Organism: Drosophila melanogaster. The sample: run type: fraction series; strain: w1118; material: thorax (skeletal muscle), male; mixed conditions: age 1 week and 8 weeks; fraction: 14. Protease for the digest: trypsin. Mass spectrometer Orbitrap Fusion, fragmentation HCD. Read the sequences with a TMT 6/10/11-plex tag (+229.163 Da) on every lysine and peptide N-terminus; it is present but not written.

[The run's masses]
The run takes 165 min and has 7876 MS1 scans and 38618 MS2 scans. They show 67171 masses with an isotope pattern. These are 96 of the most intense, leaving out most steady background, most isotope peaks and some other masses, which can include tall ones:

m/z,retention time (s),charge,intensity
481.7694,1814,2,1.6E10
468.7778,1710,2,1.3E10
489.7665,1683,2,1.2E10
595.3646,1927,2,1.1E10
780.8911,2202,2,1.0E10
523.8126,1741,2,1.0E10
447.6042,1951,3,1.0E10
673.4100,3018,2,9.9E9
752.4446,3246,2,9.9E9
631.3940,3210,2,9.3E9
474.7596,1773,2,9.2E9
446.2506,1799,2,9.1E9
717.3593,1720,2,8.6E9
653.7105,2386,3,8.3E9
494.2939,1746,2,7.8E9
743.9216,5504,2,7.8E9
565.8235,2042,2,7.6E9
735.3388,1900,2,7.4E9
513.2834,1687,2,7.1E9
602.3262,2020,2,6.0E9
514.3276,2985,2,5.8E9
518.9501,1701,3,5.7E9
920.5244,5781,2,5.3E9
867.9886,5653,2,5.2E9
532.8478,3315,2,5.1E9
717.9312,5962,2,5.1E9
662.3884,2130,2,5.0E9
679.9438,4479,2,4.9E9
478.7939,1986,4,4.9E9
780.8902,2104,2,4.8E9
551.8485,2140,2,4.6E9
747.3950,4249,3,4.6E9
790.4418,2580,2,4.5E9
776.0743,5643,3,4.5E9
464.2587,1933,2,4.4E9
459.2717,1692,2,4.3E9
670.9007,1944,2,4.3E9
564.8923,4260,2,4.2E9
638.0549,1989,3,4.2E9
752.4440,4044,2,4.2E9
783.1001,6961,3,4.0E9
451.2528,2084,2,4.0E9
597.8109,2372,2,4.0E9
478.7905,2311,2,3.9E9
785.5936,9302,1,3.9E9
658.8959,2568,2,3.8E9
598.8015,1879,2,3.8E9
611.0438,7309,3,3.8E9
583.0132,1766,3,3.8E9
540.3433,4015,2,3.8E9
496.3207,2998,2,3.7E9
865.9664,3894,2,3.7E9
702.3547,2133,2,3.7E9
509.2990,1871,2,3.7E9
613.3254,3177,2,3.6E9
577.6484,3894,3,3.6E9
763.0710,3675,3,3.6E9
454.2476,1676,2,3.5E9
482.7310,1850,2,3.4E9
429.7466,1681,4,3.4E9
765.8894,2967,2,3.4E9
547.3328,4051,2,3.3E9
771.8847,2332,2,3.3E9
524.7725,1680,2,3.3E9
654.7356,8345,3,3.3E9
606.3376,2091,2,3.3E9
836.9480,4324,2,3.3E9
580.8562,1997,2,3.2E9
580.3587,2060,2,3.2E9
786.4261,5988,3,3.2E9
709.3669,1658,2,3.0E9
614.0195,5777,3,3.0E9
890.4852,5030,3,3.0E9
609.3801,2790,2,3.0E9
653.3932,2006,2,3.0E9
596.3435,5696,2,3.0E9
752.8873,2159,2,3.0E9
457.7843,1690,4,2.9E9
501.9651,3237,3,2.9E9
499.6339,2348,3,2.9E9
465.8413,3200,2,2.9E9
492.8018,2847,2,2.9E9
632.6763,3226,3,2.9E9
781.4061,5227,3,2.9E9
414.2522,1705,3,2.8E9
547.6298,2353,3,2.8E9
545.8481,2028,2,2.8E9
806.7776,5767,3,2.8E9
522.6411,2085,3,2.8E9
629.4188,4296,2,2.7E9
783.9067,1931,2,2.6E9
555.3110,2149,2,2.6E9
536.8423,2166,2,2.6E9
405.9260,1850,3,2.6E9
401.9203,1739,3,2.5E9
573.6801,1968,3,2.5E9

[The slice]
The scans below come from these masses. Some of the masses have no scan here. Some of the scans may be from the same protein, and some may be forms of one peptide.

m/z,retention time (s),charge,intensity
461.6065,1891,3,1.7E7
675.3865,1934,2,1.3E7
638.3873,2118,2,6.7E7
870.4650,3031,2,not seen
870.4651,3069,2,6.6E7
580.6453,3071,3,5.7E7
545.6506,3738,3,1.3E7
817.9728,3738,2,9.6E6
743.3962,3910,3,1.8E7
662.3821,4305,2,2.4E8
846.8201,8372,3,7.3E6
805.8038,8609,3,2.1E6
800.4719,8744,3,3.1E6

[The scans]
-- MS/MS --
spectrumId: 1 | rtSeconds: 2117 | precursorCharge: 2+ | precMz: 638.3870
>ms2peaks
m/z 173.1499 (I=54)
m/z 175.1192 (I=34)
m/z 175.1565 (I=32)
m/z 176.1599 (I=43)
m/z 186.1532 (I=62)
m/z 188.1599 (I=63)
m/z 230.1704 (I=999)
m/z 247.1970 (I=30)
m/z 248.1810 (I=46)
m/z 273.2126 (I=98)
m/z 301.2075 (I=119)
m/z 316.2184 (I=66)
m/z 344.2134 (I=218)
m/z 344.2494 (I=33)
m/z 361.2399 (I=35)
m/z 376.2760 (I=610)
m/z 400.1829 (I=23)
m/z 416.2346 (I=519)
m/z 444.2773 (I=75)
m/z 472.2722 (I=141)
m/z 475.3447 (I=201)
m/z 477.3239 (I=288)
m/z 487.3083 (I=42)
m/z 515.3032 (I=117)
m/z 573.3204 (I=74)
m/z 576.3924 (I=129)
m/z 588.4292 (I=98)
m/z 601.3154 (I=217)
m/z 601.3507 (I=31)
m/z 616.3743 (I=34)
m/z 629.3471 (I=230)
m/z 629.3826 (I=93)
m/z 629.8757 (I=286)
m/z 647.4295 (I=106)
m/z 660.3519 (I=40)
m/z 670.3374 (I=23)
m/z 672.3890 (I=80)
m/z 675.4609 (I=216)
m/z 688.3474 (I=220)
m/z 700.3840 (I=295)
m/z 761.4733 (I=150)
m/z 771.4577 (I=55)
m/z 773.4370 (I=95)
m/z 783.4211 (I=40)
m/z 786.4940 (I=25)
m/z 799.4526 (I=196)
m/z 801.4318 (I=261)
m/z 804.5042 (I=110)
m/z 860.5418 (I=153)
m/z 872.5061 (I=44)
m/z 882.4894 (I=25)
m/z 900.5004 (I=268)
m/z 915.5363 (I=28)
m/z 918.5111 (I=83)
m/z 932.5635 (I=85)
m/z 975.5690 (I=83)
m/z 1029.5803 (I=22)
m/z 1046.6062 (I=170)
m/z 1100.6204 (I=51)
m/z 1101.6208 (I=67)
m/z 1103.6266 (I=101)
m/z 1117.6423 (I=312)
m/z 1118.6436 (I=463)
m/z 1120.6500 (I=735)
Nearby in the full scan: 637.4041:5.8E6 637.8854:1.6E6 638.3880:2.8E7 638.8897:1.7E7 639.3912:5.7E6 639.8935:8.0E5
Call: ADVNAVTK
Probability: 0.98
Competing matches: none in contention
What each peak is:
230.1704  cleaved tag
273.2126  a1
301.2075  b1
376.2760  y1
400.1829  int. DVNA
416.2346  b2
477.3239  y2
487.3083  a3
515.3032  b3
576.3924  y3
601.3507  a4
629.3471  b4
629.3826  p-H2O++
629.8757  p-NH3++
647.4295  y4
672.3890  a5
700.3840  b5
761.4733  y5
771.4577  a6
799.4526  b6
860.5418  y6
872.5061  a7
882.4894  b7-H2O
900.5004  b7
975.5690  y7
Looks chimeric with: NQESLVK/2 at m/z 638.39, with b2 472.2722, y2 475.3447, y3 588.4292, b3 601.3154, y4 675.4609, b4 688.3474, b5 801.4318, y5 804.5042, y6 932.5635

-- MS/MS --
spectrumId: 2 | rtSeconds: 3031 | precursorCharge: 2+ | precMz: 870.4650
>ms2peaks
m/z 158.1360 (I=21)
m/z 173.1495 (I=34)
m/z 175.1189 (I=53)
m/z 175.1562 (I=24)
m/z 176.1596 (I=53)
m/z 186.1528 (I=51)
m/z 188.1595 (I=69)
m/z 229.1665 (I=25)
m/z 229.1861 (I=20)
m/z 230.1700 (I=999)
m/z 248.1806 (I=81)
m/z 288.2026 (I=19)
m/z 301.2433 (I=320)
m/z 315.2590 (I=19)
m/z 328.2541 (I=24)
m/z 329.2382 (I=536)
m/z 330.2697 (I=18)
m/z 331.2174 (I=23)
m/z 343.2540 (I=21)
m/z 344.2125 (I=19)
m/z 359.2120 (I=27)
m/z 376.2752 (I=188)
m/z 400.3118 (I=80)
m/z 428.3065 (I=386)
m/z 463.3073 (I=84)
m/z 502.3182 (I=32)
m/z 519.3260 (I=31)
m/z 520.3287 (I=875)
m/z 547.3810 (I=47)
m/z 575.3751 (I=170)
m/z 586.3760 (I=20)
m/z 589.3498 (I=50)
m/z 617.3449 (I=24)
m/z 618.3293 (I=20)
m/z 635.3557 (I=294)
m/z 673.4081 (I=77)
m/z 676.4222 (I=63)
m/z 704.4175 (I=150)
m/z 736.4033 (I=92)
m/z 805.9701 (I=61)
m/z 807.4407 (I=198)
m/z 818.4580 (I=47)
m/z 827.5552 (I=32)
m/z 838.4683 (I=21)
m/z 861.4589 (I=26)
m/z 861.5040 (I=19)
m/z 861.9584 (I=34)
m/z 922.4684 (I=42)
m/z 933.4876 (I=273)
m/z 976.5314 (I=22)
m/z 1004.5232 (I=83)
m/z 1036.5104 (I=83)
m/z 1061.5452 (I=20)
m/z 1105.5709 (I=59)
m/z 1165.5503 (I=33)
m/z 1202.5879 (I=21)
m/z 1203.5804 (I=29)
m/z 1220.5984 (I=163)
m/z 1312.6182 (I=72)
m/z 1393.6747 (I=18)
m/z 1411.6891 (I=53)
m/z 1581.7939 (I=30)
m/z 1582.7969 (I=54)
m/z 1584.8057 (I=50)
Call: VVFENDATDGSK
Probability: 0.99
Competing matches: none in contention
What each peak is:
230.1700  cleaved tag
301.2433  a1
329.2382  b1
376.2752  y1
400.3118  a2
428.3065  b2
463.3073  y2
502.3182  y3-H2O
520.3287  y3
547.3810  a3
575.3751  b3
617.3449  y4-H2O
618.3293  y4-NH3
635.3557  y4
676.4222  a4
704.4175  b4
736.4033  y5
807.4407  y6
818.4580  b5
861.4589  p-H2O++
861.9584  p-NH3++
922.4684  y7
933.4876  b6
976.5314  a7
1004.5232  b7
1036.5104  y8
1105.5709  b8
1165.5503  y9
1202.5879  b9-H2O
1203.5804  b9-NH3
1220.5984  b9
1312.6182  y10
1393.6747  y11-H2O
1411.6891  y11

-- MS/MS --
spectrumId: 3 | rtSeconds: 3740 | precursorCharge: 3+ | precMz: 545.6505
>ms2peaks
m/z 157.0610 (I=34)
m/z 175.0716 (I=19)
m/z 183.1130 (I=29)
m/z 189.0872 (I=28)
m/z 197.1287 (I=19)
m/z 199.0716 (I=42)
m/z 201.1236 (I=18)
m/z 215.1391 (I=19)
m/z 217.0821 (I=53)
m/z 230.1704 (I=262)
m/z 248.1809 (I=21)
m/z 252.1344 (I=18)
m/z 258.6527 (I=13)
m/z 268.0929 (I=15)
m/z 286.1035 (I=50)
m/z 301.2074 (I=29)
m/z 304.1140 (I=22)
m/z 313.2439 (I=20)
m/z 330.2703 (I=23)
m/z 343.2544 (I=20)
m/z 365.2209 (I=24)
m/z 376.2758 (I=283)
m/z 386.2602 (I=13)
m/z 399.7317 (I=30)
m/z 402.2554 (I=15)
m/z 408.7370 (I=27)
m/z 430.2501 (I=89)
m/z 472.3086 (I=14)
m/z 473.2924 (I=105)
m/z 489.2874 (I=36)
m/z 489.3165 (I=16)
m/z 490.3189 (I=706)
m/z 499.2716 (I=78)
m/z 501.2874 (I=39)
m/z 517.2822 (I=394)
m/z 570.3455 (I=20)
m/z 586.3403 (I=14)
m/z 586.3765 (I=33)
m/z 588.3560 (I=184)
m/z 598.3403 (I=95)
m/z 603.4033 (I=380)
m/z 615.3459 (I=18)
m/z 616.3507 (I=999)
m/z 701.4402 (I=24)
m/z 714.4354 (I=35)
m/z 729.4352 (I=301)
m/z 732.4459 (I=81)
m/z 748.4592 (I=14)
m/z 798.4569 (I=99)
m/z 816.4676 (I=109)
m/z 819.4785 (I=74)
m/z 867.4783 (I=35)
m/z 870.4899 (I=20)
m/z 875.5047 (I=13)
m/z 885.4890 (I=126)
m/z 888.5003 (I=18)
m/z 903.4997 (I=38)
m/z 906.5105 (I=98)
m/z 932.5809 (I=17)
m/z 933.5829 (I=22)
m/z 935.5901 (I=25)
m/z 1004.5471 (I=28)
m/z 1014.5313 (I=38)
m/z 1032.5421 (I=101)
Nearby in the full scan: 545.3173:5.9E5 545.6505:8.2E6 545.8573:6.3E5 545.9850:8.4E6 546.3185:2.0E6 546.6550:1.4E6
Call: AESVISSELNK
Probability: 0.99
Competing matches: none in contention
What each peak is:
157.0610  int. SS-H2O
175.0716  int. SS
183.1130  int. IS-H2O
189.0872  int. ES-CO
199.0716  int. ES-H2O
201.1236  int. IS
217.0821  int. ES
230.1704  cleaved tag
286.1035  int. SSE-H2O
301.2074  b1
304.1140  int. SSE
376.2758  y1
402.2554  a2
430.2501  b2
472.3086  y2-H2O
473.2924  y2-NH3
489.2874  a3
490.3189  y2
499.2716  b3-H2O
517.2822  b3
586.3765  y3-NH3
588.3560  a4
598.3403  b4-H2O
603.4033  y3
616.3507  b4
701.4402  a5
714.4354  y4-H2O
729.4352  b5
732.4459  y4
798.4569  b6-H2O
816.4676  b6
819.4785  y5
875.5047  a7
885.4890  b7-H2O
888.5003  y6-H2O
903.4997  b7
906.5105  y6
1004.5471  a8
1014.5313  b8-H2O
1032.5421  b8

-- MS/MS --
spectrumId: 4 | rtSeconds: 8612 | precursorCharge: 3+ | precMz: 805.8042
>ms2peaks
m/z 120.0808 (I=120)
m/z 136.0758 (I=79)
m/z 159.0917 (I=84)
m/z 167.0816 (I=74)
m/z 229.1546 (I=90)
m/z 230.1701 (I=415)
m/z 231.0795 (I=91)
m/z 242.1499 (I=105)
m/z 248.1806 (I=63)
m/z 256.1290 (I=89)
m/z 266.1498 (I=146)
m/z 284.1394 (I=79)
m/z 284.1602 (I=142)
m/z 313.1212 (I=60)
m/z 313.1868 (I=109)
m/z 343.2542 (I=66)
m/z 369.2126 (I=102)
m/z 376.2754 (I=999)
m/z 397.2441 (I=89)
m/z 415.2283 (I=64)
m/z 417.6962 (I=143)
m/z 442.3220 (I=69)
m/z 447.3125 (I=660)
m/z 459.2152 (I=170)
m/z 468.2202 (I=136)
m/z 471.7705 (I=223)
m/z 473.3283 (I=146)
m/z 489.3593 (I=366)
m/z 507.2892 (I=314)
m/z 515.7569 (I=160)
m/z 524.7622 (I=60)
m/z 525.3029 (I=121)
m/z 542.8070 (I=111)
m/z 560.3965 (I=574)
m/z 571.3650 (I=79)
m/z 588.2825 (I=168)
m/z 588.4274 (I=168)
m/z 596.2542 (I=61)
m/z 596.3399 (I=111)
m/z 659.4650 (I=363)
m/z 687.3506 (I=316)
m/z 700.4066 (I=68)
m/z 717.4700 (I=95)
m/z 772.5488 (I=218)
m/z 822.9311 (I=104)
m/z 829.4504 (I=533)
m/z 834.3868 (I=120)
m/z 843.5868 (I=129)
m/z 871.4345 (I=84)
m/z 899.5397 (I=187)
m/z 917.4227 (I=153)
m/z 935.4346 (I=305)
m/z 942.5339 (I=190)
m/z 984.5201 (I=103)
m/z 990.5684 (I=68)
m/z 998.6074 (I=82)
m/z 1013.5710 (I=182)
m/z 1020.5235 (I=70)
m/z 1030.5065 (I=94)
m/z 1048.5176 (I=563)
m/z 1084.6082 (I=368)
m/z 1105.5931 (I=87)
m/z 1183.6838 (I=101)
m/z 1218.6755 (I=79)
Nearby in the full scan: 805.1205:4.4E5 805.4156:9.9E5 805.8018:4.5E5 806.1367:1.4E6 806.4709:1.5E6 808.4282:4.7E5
Call: DNEVM[Oxidation]TLPSVLQALVLAK
Probability: 0.99
Competing matches: none in contention
What each peak is:
230.1701  cleaved tag
242.1499  int. LQ
266.1498  int. PSV-H2O
284.1602  int. PSV
313.1868  int. LQA
376.2754  y1
397.2441  int. LPSV
447.3125  y2
525.3029  int. PSVLQ
560.3965  y3
588.2825  b3
596.3399  int. PSVLQA
659.4650  y4
687.3506  b4
772.5488  y5
834.3868  b5
843.5868  y6
871.4345  b6-CH4SO
917.4227  b6-H2O
935.4346  b6
984.5201  b7-CH4SO
1020.5235  a7
1030.5065  b7-H2O
1048.5176  b7

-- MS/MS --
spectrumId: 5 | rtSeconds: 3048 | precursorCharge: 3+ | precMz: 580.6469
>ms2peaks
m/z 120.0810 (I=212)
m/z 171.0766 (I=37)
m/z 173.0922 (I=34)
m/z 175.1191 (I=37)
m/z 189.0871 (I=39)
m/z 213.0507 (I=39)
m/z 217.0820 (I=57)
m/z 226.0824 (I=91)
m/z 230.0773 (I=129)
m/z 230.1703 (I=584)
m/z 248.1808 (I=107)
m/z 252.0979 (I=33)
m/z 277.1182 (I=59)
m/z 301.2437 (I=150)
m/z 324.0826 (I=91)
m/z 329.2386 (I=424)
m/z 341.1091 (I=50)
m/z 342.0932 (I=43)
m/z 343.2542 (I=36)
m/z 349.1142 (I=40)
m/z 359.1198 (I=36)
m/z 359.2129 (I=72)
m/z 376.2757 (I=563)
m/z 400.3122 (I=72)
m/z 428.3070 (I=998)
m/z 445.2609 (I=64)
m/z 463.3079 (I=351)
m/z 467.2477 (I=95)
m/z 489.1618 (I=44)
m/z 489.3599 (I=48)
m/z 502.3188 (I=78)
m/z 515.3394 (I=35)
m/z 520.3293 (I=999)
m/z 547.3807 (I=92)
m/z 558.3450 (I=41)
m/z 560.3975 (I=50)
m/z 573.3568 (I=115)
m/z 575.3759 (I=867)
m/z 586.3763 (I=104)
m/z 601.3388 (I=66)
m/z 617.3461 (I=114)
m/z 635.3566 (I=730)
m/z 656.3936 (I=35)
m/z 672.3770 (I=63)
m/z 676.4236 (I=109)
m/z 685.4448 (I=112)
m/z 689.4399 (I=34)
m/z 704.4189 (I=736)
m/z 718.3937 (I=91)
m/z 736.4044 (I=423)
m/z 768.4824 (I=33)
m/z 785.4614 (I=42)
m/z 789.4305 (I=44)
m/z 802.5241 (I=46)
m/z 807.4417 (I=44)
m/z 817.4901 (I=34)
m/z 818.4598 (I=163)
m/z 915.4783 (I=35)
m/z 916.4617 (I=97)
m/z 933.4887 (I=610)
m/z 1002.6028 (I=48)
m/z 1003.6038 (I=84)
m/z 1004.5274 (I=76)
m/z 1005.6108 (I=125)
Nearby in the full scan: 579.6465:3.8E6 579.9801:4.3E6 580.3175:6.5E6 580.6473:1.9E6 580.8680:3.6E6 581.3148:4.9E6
The same neutral mass as scan 2, in a different charge state and at about the same time. The peaks in common include scan 2's b6, b7, y1, y2, y3, y4, y5 and y6.
Call: VVFENDATDGSK
Probability: 0.99
Competing matches: none in contention
What each peak is:
120.0810  imm F
173.0922  int. AT
189.0871  int. TD-CO
217.0820  int. TD
230.0773  int. ND
230.1703  cleaved tag
277.1182  int. FE
301.2437  a1
329.2386  b1
341.1091  int. END-H2O
359.1198  int. END
376.2757  y1
400.3122  a2
428.3070  b2
463.3079  y2
502.3188  y3-H2O
520.3293  y3
547.3807  a3
575.3759  b3
617.3461  y4-H2O
635.3566  y4
676.4236  a4
704.4189  b4
718.3937  y5-H2O
736.4044  y5
789.4305  y6-H2O
807.4417  y6
818.4598  b5
915.4783  b6-H2O
916.4617  b6-NH3
933.4887  b6
1004.5274  b7

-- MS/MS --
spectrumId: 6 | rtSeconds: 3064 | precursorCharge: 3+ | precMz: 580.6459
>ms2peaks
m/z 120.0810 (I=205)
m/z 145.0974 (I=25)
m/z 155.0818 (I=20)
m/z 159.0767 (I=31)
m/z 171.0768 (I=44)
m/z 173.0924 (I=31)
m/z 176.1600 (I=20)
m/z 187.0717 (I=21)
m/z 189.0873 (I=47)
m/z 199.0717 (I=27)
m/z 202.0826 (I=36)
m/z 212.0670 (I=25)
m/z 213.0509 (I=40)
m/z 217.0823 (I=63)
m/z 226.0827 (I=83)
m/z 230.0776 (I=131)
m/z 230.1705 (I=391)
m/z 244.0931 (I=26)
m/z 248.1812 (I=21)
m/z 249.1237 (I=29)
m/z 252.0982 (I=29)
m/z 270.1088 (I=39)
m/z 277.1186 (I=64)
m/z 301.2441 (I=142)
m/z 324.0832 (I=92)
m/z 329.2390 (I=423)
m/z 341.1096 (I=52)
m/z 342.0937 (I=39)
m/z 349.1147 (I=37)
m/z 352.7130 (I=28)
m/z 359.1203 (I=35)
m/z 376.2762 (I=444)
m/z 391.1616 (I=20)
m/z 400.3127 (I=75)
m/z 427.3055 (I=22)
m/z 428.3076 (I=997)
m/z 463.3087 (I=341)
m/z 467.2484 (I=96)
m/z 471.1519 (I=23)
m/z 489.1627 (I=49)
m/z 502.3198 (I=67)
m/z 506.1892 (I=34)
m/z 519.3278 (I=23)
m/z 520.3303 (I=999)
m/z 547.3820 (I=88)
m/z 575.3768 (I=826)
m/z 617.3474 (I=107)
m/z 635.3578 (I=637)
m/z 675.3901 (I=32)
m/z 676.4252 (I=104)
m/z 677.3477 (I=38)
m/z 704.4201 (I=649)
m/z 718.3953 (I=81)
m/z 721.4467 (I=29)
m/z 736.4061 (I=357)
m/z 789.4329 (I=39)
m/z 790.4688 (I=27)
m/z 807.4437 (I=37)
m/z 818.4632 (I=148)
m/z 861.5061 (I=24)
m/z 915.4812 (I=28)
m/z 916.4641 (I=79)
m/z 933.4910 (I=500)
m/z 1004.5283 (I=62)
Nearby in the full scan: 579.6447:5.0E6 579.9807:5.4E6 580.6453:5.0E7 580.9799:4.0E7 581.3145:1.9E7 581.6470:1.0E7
The same neutral mass as scan 2, in a different charge state. Recurring here: that scan's b6, b7, y1, y2, y3, y4, y5 and y6.
Call: VVFENDATDGSK
Probability: 0.99
Competing matches: none in contention
What each peak is:
120.0810  imm F
145.0974  int. AT-CO
155.0818  int. AT-H2O
159.0767  int. DA-CO
173.0924  int. AT
187.0717  int. DA
189.0873  int. TD-CO
199.0717  int. TD-H2O
202.0826  int. ND-CO
217.0823  int. TD
226.0827  int. EN-H2O
230.0776  int. ND
230.1705  cleaved tag
244.0931  int. EN
249.1237  int. FE-CO
277.1186  int. FE
301.2441  a1
329.2390  b1
341.1096  int. END-H2O
359.1203  int. END
376.2762  y1
391.1616  int. FEN
400.3127  a2
428.3076  b2
463.3087  y2
502.3198  y3-H2O
506.1892  int. FEND
520.3303  y3
547.3820  a3
575.3768  b3
617.3474  y4-H2O
635.3578  y4
676.4252  a4
704.4201  b4
718.3953  y5-H2O
736.4061  y5
789.4329  y6-H2O
790.4688  a5
807.4437  y6
818.4632  b5
915.4812  b6-H2O
916.4641  b6-NH3
933.4910  b6
1004.5283  b7

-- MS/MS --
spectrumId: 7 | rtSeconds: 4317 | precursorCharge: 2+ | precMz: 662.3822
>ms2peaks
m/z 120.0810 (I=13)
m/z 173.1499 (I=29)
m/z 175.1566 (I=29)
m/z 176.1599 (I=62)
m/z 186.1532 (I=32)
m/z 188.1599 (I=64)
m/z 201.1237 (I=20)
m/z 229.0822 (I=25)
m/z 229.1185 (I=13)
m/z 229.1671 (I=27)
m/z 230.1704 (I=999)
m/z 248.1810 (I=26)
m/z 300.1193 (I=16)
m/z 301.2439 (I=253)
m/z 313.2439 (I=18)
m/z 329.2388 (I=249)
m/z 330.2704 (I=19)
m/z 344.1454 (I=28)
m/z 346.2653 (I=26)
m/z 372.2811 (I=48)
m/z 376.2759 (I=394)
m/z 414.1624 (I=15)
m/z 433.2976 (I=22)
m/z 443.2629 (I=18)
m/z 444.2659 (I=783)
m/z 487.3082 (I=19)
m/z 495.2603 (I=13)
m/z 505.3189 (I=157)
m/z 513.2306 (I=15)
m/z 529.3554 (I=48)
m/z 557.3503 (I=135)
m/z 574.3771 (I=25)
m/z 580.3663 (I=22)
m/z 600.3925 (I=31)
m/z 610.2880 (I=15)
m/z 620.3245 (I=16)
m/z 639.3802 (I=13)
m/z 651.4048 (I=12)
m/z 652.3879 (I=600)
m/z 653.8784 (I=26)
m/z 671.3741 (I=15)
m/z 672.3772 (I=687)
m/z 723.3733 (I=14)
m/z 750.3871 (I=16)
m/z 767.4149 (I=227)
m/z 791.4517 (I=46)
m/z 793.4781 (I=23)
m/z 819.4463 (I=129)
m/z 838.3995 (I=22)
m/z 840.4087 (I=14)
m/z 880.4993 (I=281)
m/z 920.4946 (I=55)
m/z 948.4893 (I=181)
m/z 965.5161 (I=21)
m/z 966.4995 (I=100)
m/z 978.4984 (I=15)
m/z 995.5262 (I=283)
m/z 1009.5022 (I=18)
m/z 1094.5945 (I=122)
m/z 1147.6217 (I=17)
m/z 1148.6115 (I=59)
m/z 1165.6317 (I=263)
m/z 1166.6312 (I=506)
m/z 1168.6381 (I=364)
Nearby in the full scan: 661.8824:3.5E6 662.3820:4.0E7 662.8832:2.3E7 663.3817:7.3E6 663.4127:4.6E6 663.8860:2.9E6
Call: VDIDFEK
Probability: 0.99
Competing matches: none in contention
What each peak is:
120.0810  imm F
201.1237  int. DI-CO
229.1185  int. DI
230.1704  cleaved tag
301.2439  a1
329.2388  b1
344.1454  int. DID
376.2759  y1
444.2659  b2
487.3082  y2-H2O
505.3189  y2
529.3554  a3
557.3503  b3
652.3879  y3
672.3772  b4
750.3871  y4-NH3
767.4149  y4
791.4517  a5
819.4463  b5
880.4993  y5
920.4946  a6
948.4893  b6
978.4984  y6-NH3
995.5262  y6

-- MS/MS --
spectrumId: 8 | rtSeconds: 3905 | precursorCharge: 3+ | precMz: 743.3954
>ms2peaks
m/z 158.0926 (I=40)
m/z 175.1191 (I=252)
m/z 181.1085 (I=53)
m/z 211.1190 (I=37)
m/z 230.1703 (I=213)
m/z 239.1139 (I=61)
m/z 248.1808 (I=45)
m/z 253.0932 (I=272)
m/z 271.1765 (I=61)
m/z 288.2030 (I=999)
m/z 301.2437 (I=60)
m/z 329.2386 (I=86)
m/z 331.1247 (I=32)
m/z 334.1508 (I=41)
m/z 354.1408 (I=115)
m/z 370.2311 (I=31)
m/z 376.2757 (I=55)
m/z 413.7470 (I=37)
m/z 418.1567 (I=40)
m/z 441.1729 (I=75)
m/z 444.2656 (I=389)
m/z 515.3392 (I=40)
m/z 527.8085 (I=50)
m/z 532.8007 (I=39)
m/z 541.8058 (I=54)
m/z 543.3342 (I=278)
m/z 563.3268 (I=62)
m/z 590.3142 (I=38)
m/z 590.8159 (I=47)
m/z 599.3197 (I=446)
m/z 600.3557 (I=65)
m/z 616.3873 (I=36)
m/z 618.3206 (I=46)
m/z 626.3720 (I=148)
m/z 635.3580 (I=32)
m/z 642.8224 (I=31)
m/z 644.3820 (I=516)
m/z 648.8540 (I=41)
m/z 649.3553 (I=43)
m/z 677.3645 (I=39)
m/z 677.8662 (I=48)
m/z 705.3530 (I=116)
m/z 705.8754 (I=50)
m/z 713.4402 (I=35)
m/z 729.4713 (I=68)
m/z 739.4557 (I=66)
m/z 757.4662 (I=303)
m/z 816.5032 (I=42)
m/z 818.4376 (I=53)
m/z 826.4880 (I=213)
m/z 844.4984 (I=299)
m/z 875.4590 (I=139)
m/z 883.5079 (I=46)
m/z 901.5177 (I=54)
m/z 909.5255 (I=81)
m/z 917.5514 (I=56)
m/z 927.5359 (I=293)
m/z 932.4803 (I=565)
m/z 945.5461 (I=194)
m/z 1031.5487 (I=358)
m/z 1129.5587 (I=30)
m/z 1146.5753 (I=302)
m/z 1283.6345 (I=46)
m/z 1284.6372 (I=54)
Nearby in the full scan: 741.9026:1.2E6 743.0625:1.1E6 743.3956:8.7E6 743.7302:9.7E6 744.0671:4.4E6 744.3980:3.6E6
Call: VDVTLSTHDVGGLSSQDIR
Probability: 0.99
Competing matches: none in contention
What each peak is:
158.0926  y1-NH3
175.1191  y1
211.1190  int. TH-CO
230.1703  cleaved tag
239.1139  int. TH
253.0932  int. HD
271.1765  y2-NH3
288.2030  y2
301.2437  a1
329.2386  b1
331.1247  int. SQD
354.1408  int. THD
418.1567  int. SSQD
441.1729  int. STHD
444.2656  b2
515.3392  a3
532.8007  b8-H2O++
541.8058  b8++
543.3342  b3
590.3142  b9-H2O++
590.8159  b9-H2O++ M+1
599.3197  b9++
616.3873  a4
618.3206  y5
626.3720  b4-H2O
644.3820  b4
648.8540  b10++
649.3553  b10++ M+1
677.3645  b11++
677.8662  b11++ M+1
705.3530  y6
705.8754  b12++
729.4713  a5
739.4557  b5-H2O
757.4662  b5
816.5032  a6
818.4376  y7
826.4880  b6-H2O
844.4984  b6
875.4590  y8
917.5514  a7
927.5359  b7-H2O
932.4803  y9
945.5461  b7
1031.5487  y10
1129.5587  y11-NH3
1146.5753  y11
1283.6345  y12
1284.6372  y12 M+1

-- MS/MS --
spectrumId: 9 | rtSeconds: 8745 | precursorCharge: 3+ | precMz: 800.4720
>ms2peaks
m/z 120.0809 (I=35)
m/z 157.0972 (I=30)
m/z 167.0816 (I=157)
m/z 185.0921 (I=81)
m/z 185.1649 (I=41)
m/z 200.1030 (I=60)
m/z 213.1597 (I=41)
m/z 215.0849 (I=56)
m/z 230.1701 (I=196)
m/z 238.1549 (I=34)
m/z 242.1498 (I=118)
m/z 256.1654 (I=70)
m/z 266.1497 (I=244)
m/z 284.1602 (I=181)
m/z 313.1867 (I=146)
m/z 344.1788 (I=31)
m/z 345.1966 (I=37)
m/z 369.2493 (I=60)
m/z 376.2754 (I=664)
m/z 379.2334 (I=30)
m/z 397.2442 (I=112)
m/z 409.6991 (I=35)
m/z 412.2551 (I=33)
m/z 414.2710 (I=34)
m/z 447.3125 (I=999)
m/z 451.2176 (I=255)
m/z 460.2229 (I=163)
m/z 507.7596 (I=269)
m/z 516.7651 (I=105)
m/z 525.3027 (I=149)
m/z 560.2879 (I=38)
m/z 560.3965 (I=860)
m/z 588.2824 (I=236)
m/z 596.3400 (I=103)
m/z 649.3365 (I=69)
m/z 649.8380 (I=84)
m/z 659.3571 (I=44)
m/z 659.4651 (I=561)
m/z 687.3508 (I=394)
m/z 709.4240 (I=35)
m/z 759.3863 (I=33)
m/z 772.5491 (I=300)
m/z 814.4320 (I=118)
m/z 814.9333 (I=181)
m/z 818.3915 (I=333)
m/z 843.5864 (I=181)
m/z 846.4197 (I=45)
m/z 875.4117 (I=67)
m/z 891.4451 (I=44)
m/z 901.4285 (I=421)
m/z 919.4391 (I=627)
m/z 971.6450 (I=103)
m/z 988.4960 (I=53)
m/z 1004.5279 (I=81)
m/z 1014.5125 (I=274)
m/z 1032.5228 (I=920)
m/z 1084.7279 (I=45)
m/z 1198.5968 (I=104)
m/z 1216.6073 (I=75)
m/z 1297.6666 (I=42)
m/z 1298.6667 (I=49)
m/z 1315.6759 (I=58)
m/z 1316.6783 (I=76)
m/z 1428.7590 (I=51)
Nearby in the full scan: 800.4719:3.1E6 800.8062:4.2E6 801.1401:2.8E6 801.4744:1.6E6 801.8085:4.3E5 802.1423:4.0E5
Compared with scan 4, this peptide measures about 16.00 Da lighter. Shared peaks include that scan's b3, b4, y1, y2, y3, y4, y5 and y6. Moved by the same mass: scan 4's b5 to 818.3915, b6 to 919.4391, b7 to 1032.5228.
Call: DNEVMTLPSVLQALVLAK
Probability: 0.99
Competing matches: none in contention
What each peak is:
157.0972  int. PS-CO
167.0816  int. PS-H2O
185.0921  int. PS
185.1649  int. VL-CO
200.1030  int. QA
213.1597  int. VL
230.1701  cleaved tag
242.1498  int. LQ
266.1497  int. PSV-H2O
284.1602  int. PSV
313.1867  int. LQA
345.1966  b1
376.2754  y1
397.2442  int. LPSV
412.2551  int. VLQA
447.3125  y2
525.3027  int. PSVLQ
560.2879  a3
560.3965  y3
588.2824  b3
596.3400  int. PSVLQA
659.3571  a4
659.4651  y4
687.3508  b4
772.5491  y5
818.3915  b5
843.5864  y6
891.4451  a6
901.4285  b6-H2O
919.4391  b6
971.6450  y7
1004.5279  a7
1014.5125  b7-H2O
1032.5228  b7
1084.7279  y8
1198.5968  b9-H2O
1216.6073  b9
1297.6666  b10-H2O
1298.6667  b10-H2O M+1
1315.6759  b10
1316.6783  b10 M+1
1428.7590  b11

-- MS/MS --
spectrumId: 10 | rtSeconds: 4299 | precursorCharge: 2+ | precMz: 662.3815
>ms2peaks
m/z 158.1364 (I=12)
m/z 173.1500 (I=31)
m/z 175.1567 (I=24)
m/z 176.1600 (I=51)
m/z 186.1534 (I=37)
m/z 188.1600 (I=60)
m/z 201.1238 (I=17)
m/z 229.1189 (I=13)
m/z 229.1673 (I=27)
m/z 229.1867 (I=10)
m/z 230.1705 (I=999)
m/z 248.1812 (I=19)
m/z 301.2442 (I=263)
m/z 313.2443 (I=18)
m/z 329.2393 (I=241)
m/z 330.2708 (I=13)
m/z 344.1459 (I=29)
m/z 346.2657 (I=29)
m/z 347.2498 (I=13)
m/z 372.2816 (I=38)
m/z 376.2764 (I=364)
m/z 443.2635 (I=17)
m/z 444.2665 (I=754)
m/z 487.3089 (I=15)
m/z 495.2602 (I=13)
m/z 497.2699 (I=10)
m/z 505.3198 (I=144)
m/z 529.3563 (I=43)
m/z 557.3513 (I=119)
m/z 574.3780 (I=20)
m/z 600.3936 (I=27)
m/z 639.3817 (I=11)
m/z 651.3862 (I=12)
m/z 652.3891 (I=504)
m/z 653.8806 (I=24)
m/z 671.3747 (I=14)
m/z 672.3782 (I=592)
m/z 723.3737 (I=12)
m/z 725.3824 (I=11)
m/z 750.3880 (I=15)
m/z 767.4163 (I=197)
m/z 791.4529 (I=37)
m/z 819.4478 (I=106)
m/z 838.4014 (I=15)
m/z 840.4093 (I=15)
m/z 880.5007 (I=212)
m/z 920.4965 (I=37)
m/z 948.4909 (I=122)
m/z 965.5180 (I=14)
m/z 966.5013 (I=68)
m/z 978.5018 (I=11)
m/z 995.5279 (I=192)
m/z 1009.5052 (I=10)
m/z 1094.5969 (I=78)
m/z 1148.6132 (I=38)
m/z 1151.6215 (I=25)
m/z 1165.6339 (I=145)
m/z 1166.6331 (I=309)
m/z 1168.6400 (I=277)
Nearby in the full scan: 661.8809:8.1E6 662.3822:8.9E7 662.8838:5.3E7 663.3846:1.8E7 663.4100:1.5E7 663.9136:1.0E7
The same precursor as scan 7 and at about the same time. The peaks in common include scan 7's b5, b6, y1, y2, y3, y4, y5 and y6.
Call: VDIDFEK
Probability: 0.99
Competing matches: none in contention
What each peak is:
201.1238  int. DI-CO
229.1189  int. DI
230.1705  cleaved tag
301.2442  a1
329.2393  b1
344.1459  int. DID
376.2764  y1
444.2665  b2
487.3089  y2-H2O
505.3198  y2
529.3563  a3
557.3513  b3
652.3891  y3
672.3782  b4
750.3880  y4-NH3
767.4163  y4
791.4529  a5
819.4478  b5
880.5007  y5
920.4965  a6
948.4909  b6
978.5018  y6-NH3
995.5279  y6

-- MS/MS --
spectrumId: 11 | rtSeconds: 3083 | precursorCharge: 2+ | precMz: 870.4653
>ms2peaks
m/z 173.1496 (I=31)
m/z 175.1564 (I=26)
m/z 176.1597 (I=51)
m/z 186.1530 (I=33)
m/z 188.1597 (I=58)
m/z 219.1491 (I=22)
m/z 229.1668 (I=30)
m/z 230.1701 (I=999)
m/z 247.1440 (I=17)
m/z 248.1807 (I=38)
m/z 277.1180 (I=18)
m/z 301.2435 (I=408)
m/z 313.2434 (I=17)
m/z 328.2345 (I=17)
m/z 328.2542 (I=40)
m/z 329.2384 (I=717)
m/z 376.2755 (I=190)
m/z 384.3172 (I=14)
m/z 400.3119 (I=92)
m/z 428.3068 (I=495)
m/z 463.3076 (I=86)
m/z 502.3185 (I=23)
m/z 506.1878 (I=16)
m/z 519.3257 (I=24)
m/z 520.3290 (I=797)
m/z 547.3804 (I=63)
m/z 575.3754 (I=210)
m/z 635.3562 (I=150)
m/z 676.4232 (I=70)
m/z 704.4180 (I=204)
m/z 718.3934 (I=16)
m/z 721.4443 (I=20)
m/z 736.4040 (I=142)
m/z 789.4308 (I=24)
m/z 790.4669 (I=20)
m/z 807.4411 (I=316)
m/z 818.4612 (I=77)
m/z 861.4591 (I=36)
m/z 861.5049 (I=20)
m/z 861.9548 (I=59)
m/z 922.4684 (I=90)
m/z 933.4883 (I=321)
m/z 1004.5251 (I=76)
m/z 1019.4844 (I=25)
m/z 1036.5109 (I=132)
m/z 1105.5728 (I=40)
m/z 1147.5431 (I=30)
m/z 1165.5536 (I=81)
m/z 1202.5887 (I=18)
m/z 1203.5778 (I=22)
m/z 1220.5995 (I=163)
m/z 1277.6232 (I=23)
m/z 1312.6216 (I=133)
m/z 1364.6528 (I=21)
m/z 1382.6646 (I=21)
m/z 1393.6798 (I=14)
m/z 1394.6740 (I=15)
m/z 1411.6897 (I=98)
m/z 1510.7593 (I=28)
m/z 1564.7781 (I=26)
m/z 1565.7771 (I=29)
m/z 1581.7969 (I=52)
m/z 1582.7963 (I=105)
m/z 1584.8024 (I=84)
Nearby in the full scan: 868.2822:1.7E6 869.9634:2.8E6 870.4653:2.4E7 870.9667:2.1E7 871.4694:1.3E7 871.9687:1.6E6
Same neutral mass as scan 6, in a different charge state and at about the same time. Recurring here: that scan's b6, b7, y1, y2, y3, y4, y5 and y6.
Call: VVFENDATDGSK
Probability: 0.99
Competing matches: none in contention
What each peak is:
219.1491  int. VF-CO
230.1701  cleaved tag
247.1440  int. VF
277.1180  int. FE
301.2435  a1
329.2384  b1
376.2755  y1
400.3119  a2
428.3068  b2
463.3076  y2
502.3185  y3-H2O
506.1878  int. FEND
520.3290  y3
547.3804  a3
575.3754  b3
635.3562  y4
676.4232  a4
704.4180  b4
718.3934  y5-H2O
736.4040  y5
789.4308  y6-H2O
790.4669  a5
807.4411  y6
818.4612  b5
861.4591  p-H2O++
861.9548  p-NH3++
922.4684  y7
933.4883  b6
1004.5251  b7
1019.4844  y8-NH3
1036.5109  y8
1105.5728  b8
1147.5431  y9-H2O
1165.5536  y9
1202.5887  b9-H2O
1203.5778  b9-NH3
1220.5995  b9
1277.6232  b10
1312.6216  y10
1364.6528  b11
1393.6798  y11-H2O
1394.6740  y11-NH3
1411.6897  y11

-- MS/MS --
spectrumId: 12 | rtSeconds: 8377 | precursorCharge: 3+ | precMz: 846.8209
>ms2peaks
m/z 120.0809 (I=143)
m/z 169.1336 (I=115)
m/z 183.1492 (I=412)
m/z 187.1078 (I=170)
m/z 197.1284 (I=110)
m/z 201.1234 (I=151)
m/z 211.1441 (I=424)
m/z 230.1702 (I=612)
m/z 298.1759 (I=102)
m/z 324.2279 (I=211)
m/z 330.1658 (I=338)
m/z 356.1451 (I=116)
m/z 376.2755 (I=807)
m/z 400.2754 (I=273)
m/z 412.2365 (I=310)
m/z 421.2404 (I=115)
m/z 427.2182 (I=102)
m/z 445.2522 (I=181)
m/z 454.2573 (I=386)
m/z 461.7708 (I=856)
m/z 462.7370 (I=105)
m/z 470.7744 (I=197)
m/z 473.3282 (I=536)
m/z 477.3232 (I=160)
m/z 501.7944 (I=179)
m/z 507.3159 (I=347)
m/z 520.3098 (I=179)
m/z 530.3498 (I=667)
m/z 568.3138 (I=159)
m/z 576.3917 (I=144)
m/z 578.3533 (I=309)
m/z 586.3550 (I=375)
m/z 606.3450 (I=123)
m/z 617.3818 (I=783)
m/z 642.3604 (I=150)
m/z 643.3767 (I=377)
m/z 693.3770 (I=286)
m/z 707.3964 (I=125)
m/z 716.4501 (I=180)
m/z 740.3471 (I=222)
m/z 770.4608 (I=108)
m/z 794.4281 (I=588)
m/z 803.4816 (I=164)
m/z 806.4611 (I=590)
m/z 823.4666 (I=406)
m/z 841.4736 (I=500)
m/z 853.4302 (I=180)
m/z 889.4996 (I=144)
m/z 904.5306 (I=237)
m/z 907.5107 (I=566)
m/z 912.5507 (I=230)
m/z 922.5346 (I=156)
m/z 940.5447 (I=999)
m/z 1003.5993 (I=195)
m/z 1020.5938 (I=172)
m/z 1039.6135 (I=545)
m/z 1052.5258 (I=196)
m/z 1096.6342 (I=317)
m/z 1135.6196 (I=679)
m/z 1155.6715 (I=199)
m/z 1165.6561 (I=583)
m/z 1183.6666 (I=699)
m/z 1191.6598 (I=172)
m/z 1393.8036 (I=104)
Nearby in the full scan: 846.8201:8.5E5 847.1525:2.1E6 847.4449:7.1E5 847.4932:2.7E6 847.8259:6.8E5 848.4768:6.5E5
Call: FTQSITLDLSTVVTSVSGPK
Probability: 0.99
Competing matches: none in contention
What each peak is:
120.0809  imm F
230.1702  cleaved tag
330.1658  int. TLD
376.2755  y1
473.3282  y2
530.3498  y3
578.3533  a3
606.3450  b3
617.3818  y4
693.3770  b4
716.4501  y5
803.4816  y6
806.4611  b5
889.4996  b6-H2O
904.5306  y7
907.5107  b6
1003.5993  y8
1020.5938  b7
1135.6196  b8

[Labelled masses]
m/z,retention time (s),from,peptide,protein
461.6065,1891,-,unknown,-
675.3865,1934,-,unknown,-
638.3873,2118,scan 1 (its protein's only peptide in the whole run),ADVNAVTK,LP22840p (Q7KTP7) (rests on one peptide)
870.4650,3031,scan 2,VVFENDATDGSK,Cytoplasmic aconitate hydratase (C7LA95)
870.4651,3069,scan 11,VVFENDATDGSK,Cytoplasmic aconitate hydratase (C7LA95)
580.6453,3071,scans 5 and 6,VVFENDATDGSK,Cytoplasmic aconitate hydratase (C7LA95)
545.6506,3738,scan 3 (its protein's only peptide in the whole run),AESVISSELNK,tud (rests on one peptide)
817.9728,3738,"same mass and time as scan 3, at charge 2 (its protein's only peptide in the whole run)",AESVISSELNK,tud (rests on one peptide)
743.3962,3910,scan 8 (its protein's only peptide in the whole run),VDVTLSTHDVGGLSSQDIR,Pcd (rests on one peptide)
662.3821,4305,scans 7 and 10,VDIDFEK,Cytoplasmic aconitate hydratase (C7LA95)
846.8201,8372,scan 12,FTQSITLDLSTVVTSVSGPK,Cytoplasmic aconitate hydratase (C7LA95)
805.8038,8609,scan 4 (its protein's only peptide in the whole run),DNEVM[Oxidation]TLPSVLQALVLAK,RE04643p (Q5U160) (rests on one peptide)
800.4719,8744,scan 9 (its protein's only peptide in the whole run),DNEVMTLPSVLQALVLAK,RE04643p (Q5U160) (rests on one peptide)

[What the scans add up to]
- Scans 2, 5, 6, 7, 10, 11 and 12: 3 peptides of Cytoplasmic aconitate hydratase (C7LA95). These scans cover residues 225-236, 397-416 and 609-615 of its 932 residues.